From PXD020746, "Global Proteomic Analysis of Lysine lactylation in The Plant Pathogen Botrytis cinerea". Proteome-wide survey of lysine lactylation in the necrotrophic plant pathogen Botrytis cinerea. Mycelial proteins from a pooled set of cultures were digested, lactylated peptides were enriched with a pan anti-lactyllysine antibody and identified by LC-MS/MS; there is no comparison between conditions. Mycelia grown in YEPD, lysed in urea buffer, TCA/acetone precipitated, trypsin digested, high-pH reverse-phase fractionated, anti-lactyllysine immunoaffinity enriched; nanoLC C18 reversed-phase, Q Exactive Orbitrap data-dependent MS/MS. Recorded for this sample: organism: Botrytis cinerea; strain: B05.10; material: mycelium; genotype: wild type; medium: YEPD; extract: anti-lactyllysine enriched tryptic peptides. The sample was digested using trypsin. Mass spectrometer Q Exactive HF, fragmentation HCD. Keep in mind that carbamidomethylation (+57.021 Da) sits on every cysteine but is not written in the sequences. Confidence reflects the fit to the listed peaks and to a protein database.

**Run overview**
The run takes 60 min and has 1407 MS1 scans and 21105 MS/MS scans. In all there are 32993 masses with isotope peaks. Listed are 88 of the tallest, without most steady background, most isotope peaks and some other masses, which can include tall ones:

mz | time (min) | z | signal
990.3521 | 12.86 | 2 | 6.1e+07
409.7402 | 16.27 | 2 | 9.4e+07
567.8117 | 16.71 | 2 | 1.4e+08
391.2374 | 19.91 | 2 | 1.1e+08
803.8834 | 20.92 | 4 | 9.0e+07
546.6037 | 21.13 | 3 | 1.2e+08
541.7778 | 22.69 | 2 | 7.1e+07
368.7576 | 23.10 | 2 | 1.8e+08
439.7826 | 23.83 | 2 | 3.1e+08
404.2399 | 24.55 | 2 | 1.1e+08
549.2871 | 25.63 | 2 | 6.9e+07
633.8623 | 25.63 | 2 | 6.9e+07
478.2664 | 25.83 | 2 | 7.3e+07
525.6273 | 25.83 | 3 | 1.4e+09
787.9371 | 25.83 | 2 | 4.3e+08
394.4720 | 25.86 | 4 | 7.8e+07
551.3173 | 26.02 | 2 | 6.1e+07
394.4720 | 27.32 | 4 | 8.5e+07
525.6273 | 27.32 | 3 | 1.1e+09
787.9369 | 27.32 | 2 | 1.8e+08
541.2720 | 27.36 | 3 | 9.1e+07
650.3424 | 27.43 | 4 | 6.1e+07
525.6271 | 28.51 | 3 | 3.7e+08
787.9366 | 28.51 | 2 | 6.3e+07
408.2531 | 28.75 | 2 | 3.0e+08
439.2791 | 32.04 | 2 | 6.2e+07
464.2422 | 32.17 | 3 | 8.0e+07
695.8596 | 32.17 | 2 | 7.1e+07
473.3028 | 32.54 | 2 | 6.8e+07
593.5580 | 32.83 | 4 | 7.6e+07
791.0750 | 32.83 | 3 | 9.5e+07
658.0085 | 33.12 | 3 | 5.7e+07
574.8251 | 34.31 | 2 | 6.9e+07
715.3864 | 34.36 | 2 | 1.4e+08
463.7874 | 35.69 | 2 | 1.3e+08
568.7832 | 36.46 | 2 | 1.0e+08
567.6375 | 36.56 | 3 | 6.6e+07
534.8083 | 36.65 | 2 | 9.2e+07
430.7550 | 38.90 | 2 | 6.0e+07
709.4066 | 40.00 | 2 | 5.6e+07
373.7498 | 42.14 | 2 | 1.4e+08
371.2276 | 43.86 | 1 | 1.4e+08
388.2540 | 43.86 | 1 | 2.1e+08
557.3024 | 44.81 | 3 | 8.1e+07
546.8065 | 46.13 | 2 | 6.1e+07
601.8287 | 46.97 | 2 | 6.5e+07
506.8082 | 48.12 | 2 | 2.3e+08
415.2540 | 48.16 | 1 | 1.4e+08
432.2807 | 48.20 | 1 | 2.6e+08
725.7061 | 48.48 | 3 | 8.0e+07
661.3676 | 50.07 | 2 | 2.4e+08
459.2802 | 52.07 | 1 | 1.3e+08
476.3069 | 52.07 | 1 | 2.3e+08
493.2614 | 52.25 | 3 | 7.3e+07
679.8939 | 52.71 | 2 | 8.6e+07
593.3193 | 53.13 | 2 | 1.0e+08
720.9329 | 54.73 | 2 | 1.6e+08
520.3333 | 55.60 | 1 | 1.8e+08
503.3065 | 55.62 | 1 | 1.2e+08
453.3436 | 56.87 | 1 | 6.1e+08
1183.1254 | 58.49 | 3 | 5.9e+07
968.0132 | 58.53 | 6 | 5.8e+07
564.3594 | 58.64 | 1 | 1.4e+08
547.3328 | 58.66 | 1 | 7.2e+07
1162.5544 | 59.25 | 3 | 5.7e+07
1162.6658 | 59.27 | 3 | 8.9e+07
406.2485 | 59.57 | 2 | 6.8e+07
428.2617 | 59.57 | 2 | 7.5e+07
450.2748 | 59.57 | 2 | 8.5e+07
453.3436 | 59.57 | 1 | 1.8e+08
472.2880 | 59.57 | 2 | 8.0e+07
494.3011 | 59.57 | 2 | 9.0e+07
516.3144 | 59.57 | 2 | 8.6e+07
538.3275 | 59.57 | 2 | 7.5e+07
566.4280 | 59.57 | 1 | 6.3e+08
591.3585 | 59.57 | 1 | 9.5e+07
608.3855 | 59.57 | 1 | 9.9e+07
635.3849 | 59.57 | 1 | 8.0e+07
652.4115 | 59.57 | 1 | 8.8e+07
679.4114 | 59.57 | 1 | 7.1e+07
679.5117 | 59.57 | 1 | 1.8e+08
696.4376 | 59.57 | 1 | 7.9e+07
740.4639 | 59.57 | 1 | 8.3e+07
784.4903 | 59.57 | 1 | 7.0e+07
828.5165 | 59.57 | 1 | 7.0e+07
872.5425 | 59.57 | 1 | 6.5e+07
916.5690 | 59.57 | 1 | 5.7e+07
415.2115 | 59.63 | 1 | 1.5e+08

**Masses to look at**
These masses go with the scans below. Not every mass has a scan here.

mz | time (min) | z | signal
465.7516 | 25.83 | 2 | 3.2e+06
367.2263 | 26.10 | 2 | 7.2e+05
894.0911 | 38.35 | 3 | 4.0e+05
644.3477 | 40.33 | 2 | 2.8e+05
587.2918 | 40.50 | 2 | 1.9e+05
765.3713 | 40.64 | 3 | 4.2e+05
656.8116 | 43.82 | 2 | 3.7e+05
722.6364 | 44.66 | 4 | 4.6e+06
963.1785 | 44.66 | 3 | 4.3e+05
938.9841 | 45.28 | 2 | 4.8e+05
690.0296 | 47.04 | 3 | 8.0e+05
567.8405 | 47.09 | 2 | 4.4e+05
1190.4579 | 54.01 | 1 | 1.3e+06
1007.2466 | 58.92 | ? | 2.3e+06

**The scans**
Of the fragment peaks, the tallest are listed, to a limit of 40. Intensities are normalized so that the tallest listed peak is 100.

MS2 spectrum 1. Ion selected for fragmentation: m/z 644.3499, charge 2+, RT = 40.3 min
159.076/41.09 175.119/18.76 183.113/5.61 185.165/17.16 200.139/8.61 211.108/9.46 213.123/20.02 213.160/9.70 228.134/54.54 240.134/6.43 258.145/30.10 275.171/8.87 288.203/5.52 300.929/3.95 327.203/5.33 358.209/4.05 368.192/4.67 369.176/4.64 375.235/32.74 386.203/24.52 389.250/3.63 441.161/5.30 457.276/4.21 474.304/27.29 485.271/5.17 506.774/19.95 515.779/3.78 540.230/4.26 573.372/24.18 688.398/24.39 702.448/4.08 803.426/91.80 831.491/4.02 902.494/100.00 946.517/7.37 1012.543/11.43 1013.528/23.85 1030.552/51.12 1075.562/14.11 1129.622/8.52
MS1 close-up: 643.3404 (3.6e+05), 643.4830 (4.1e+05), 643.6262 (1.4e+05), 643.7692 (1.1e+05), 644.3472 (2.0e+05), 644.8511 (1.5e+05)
Peak identities: b2 at 159.076, y1 at 175.119, int. VQ-CO at 200.139, int. VQ at 228.134, b3-H2O at 240.134, b3 at 258.145, y2 at 288.203, int. VQV at 327.203, y3-NH3 at 358.209, b4-H2O at 368.192, b4-NH3 at 369.176, y3 at 375.235, b4 at 386.203, y4-NH3 at 457.276, y4 at 474.304, b5 at 485.271, y9-H2O++ at 506.774, y9++ at 515.779, y5 at 573.372, y6 at 688.398, y7 at 803.426, y8 at 902.494, y9-H2O at 1012.543, y9-NH3 at 1013.528, y9 at 1030.552, y10 at 1129.622
Top candidate: SAVQVDDVVSIR
Confidence: confident, 99%

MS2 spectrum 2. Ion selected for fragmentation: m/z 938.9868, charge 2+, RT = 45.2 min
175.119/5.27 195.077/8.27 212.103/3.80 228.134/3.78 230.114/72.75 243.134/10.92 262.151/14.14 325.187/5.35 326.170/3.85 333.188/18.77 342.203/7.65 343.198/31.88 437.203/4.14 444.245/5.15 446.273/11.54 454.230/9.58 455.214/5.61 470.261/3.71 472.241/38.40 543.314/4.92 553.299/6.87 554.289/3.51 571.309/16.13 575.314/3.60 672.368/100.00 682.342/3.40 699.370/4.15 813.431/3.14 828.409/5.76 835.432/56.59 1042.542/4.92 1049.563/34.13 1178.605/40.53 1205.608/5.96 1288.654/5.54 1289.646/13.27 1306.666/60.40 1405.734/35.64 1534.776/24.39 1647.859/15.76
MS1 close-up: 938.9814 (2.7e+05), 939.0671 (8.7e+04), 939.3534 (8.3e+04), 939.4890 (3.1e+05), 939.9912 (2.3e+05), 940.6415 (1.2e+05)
Peak identities: y1 at 175.119, b2-H2O at 212.103, int. VQ at 228.134, b2 at 230.114, int. LE at 243.134, y2 at 262.151, b3-H2O at 325.187, b3-NH3 at 326.170, y3 at 333.188, int. LEV at 342.203, b3 at 343.198, a4 at 444.245, y4 at 446.273, b4-H2O at 454.230, b4-NH3 at 455.214, int. QLEV at 470.261, b4 at 472.241, a5 at 543.314, b5-H2O at 553.299, b5 at 571.309, y5 at 575.314, y6 at 672.368, b6-NH3 at 682.342, b6 at 699.370, b7 at 828.409, y7 at 835.432, b8 at 1042.542, y8 at 1049.563, y9 at 1178.605, b9 at 1205.608, y10-H2O at 1288.654, y10-NH3 at 1289.646, y10 at 1306.666, y11 at 1405.734, y12 at 1534.776, y13 at 1647.859
Top candidate: TQLEVQEK(+86.04)YPELASR
Confidence: probable, 90%

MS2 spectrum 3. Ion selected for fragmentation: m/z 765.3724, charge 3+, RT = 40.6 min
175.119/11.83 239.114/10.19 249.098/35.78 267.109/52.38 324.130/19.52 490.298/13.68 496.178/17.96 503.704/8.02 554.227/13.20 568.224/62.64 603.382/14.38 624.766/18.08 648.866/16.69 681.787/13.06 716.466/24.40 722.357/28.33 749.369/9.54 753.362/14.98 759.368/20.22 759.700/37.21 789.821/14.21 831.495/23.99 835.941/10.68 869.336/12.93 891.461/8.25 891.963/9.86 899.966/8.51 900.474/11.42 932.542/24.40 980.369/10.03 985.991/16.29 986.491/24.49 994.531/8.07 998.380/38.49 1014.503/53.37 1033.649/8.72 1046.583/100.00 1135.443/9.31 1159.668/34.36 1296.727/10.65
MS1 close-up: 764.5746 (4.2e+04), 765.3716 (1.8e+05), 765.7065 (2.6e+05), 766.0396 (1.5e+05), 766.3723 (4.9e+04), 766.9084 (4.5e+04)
Peak identities: y1 at 175.119, a2 at 239.114, b2-H2O at 249.098, b2 at 267.109, b3 at 324.130, y4 at 490.298, b5 at 496.178, b11++ at 568.224, y5 at 603.382, b12++ at 624.766, y11++ at 648.866, b13++ at 681.787, y6 at 716.466, y20+++ at 722.357, parent-H2O+++ at 759.368, parent-NH3+++ at 759.700, b15++ at 789.821, y7 at 831.495, y15++ at 835.941, b9 at 869.336, y16-NH3++ at 891.461, y16-NH3++ 13C at 891.963, y16++ at 899.966, y16++ 13C at 900.474, y8 at 932.542, b10-H2O at 980.369, y18++ at 985.991, y18++ 13C at 986.491, b10 at 998.380, y19++ at 1014.503, y9 at 1046.583, b11 at 1135.443, y10 at 1159.668, y11 at 1296.727
Top candidate: (+42.01)-SHGGDQGSTEHINTDIITLTR
Confidence: confident, 99%

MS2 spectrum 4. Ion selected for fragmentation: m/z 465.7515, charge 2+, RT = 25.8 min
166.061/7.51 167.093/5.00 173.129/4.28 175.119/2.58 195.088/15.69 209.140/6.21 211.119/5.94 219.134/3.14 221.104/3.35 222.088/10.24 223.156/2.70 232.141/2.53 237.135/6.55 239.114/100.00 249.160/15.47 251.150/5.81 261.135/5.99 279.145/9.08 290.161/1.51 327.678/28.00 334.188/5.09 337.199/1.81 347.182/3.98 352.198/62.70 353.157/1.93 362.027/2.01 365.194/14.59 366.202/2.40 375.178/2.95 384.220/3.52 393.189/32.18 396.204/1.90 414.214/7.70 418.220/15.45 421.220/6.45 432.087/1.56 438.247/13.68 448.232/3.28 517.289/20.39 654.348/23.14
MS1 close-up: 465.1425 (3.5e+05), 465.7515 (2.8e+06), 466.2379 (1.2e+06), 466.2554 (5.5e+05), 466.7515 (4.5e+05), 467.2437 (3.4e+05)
Peak identities: y1 at 175.119, y2 at 232.141, a2 at 249.160, y5++ at 327.678, y6++ at 384.220, b3-H2O at 396.204, b3 at 414.214, y3 at 418.220, y4 at 517.289, y5 at 654.348
Top candidate: YIHVWGR
Confidence: confident, 99%

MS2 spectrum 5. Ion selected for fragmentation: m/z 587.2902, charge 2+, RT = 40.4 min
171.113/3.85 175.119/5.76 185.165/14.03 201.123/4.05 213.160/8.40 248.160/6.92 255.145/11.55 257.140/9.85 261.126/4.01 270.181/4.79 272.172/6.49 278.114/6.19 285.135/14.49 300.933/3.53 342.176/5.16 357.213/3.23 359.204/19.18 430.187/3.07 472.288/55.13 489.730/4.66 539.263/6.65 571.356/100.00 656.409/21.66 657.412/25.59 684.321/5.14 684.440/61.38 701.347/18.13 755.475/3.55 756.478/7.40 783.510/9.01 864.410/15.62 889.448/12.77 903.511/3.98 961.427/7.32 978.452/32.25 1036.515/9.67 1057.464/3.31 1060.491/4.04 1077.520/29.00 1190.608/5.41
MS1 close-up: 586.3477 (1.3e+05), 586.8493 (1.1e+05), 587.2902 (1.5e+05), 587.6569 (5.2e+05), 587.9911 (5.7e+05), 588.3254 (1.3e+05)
Peak identities: y2 at 248.160, a2 at 257.140, b2 at 285.135, b3-H2O at 430.187, y7 at 889.448, y8 at 1036.515
Top candidate: HFYFMSLTK
Confidence: probable, 90%
Probably co-isolated: KLDTENYNVIVISPR/3 at m/z 587.66, with y1 at 175.119, y2 at 272.172, b3 at 357.213, y3 at 359.204, y4 at 472.288, y5 at 571.356, y6 at 684.440, b6 at 701.347, y7 at 783.510, b7 at 864.410, b8 at 978.452, b9 at 1077.520, b10 at 1190.608

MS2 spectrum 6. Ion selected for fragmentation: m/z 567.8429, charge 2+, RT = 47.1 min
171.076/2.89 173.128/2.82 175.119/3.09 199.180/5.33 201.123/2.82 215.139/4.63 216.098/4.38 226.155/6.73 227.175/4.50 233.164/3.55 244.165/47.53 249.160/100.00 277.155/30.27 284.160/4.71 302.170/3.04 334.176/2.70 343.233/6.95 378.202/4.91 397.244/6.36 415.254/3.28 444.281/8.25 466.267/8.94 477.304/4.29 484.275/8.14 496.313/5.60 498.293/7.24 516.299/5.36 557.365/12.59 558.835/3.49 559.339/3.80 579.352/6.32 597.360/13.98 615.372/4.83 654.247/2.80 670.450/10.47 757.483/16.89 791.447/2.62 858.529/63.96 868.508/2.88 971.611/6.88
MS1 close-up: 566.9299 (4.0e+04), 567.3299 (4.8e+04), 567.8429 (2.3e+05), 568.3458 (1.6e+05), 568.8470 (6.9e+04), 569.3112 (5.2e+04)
Peak identities: int. SL-CO at 173.128, int. LI-CO at 199.180, int. SL at 201.123, int. LT at 215.139, y2-H2O at 226.155, int. LI at 227.175, y2 at 244.165, a2 at 249.160, b2 at 277.155, int. LTS-H2O at 284.160, int. LTS at 302.170, y3 at 343.233, b3 at 378.202, int. LTSL at 415.254, y4 at 444.281, y9-H2O++ at 477.304, y5 at 557.365, parent-H2O++ at 558.835, parent-H2O++ 13C at 559.339, y6 at 670.450, y7 at 757.483, y8 at 858.529, y9 at 971.611
Top candidate: YLTSLITVPK
Confidence: confident, 99%

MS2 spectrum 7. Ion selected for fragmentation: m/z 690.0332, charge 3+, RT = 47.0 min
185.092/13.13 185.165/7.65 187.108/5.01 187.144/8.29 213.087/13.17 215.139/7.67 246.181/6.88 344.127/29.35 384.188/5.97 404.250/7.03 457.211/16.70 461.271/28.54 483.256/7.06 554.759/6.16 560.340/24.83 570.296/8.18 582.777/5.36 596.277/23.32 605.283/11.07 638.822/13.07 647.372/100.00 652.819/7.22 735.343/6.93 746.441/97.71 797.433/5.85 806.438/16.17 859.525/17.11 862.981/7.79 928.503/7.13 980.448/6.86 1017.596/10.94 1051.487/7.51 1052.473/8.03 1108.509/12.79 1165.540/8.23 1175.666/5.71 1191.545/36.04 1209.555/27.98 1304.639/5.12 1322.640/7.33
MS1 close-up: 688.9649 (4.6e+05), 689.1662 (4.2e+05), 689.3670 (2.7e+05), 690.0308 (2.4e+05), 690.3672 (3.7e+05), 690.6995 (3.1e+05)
Peak identities: a2 at 185.092, int. VS at 187.108, int. TI-CO at 187.144, b2 at 213.087, int. TI at 215.139, y2 at 246.181, b3 at 344.127, y4 at 404.250, b4 at 457.211, y5 at 461.271, b11++ at 554.759, y6 at 560.340, b5 at 570.296, b12-H2O++ at 596.277, b12++ at 605.283, y7 at 647.372, b13-H2O++ at 652.819, y8 at 746.441, y17-H2O++ at 797.433, y17++ at 806.438, y9 at 859.525, y18++ at 862.981, y19++ at 928.503, b9 at 980.448, y11 at 1017.596, b10 at 1051.487, b11 at 1108.509, y13 at 1175.666, b12-H2O at 1191.545, b12 at 1209.555, b13-H2O at 1304.639, b13 at 1322.640
Top candidate: DPMILGHESAGTIVSVGSAVK
Confidence: confident, 99%

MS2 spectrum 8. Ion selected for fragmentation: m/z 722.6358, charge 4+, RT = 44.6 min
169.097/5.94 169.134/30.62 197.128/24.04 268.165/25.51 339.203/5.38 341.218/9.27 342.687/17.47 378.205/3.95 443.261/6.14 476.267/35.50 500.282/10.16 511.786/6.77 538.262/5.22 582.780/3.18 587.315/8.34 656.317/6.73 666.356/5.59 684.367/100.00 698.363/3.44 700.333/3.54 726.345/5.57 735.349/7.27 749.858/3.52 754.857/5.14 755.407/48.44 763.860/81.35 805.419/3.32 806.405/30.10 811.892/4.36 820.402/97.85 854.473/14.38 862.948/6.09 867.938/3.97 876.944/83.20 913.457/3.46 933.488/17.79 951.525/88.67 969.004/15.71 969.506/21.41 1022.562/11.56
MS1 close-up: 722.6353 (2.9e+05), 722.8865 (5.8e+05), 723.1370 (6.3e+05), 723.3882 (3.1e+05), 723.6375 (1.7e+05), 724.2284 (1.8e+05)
Peak identities: int. AP at 169.097, int. PV-CO at 169.134, int. PV at 197.128, int. APV at 268.165, int. APVA at 339.203, y7++ at 342.687, y8++ at 378.205, y4 at 443.261, y10++ at 476.267, y5 at 500.282, y11++ at 511.786, int. PSGPAQ at 538.262, b10++ at 582.780, y6 at 587.315, b11++ at 656.317, y7-H2O at 666.356, y7 at 684.367, b6 at 698.363, b13-H2O++ at 726.345, b13++ at 735.349, b14-H2O++ at 754.857, y8 at 755.407, b14++ at 763.860, b15-NH3++ at 811.892, b15++ at 820.402, y9 at 854.473, b16-H2O++ at 867.938, b16++ at 876.944, b8 at 913.457, b17++ at 933.488, y10 at 951.525, b18++ at 969.004, b18++ 13C at 969.506, y11 at 1022.562
Top candidate: TFAQHLSQHNFSAGILIAPVAPSGPAQK
Confidence: confident, 99%

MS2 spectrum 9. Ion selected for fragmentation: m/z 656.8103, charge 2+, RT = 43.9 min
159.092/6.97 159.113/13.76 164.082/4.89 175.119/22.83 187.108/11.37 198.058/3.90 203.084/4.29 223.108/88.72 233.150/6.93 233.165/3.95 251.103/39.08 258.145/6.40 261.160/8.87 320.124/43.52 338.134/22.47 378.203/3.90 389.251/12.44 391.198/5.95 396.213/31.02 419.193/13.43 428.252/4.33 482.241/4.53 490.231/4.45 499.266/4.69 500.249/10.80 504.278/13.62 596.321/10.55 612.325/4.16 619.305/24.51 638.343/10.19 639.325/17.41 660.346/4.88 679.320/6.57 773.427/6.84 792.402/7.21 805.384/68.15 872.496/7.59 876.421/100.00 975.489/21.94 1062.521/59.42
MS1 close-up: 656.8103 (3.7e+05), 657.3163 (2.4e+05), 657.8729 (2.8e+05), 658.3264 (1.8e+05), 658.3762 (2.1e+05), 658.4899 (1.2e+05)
Peak identities: imm W at 159.092, int. SV-CO at 159.113, y1 at 175.119, int. SV at 187.108, a2 at 223.108, b2 at 251.103, int. SVA at 258.145, b3-H2O at 320.124, b3 at 338.134, y3 at 389.251, b4-H2O at 419.193, b5-H2O at 490.231, y4 at 504.278, y5 at 619.305, y6 at 805.384, y7 at 876.421, y8 at 975.489, y9 at 1062.521
Top candidate: SYSVAWDDTLR
Confidence: confident, 99%

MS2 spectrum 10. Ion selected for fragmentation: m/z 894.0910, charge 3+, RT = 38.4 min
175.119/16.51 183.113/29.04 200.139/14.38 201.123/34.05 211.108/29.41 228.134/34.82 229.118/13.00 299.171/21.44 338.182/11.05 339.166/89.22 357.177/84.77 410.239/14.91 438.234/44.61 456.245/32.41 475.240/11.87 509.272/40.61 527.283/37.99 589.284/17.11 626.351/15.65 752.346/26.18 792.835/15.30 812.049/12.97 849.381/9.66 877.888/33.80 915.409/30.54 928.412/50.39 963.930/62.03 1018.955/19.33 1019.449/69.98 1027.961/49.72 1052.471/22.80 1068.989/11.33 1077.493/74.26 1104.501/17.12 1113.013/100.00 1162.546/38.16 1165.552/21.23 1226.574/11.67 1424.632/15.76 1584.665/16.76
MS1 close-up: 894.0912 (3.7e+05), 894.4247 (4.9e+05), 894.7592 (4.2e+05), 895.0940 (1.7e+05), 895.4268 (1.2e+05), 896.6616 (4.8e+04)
Peak identities: y1 at 175.119, int. VQ-CO at 200.139, a2 at 201.123, b2-H2O at 211.108, int. VQ at 228.134, b2 at 229.118, int. QVA at 299.171, y2 at 338.182, b3-H2O at 339.166, b3 at 357.177, b4-H2O at 438.234, b4 at 456.245, y3 at 475.240, b5-H2O at 509.272, b5 at 527.283, y4 at 589.284, b6 at 626.351, y5 at 752.346, y12++ at 792.835, y13++ at 849.381, y14++ at 877.888, y6 at 915.409, y15++ at 928.412, y16++ at 963.930, y17-H2O++ at 1018.955, y17-NH3++ at 1019.449, y17++ at 1027.961, y7 at 1052.471, y18-NH3++ at 1068.989, y18++ at 1077.493, y19-NH3++ at 1104.501, y19++ at 1113.013, y20++ at 1162.546, y8 at 1165.552, y21++ at 1226.574, y11 at 1424.632, y12 at 1584.665
Top candidate: EVQVAVQATGLCGSDLHYYNHYR
Confidence: confident, 99%

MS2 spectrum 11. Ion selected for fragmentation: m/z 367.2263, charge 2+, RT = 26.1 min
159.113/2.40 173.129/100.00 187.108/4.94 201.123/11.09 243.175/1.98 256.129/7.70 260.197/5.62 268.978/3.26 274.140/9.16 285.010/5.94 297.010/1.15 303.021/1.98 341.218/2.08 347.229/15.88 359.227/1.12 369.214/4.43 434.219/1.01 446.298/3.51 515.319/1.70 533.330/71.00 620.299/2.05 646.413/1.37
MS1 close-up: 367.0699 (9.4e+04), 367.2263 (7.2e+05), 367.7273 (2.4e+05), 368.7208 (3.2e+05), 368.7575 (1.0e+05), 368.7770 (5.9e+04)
Peak identities: int. SV-CO at 159.113, a2 at 173.129, int. SV at 187.108, b2 at 201.123, int. SVS-H2O at 256.129, y2 at 260.197, int. SVS at 274.140, y3 at 347.229, b4-H2O at 369.214, y4 at 446.298, y5-H2O at 515.319, y5 at 533.330, y6 at 646.413
Top candidate: SISVSLK
Confidence: possible, 45%
Other candidates: SLSVSIK (possible, 45%)
The sequence fits with Ile and with Leu.

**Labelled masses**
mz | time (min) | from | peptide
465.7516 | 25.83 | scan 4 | YIHVWGR
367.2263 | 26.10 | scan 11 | SISVSLK (I or L uncertain)
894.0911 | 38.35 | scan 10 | EVQVAVQATGLCGSDLHYYNHYR
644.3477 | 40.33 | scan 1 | SAVQVDDVVSIR
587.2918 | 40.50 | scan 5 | HFYFMSLTK
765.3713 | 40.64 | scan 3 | (+42.01)-SHGGDQGSTEHINTDIITLTR
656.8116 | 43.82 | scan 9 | SYSVAWDDTLR
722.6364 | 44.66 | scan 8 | TFAQHLSQHNFSAGILIAPVAPSGPAQK
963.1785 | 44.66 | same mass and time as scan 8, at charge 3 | TFAQHLSQHNFSAGILIAPVAPSGPAQK
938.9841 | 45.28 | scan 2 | TQLEVQEK(+86.04)YPELASR
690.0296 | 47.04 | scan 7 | DPMILGHESAGTIVSVGSAVK
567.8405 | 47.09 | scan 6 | YLTSLITVPK
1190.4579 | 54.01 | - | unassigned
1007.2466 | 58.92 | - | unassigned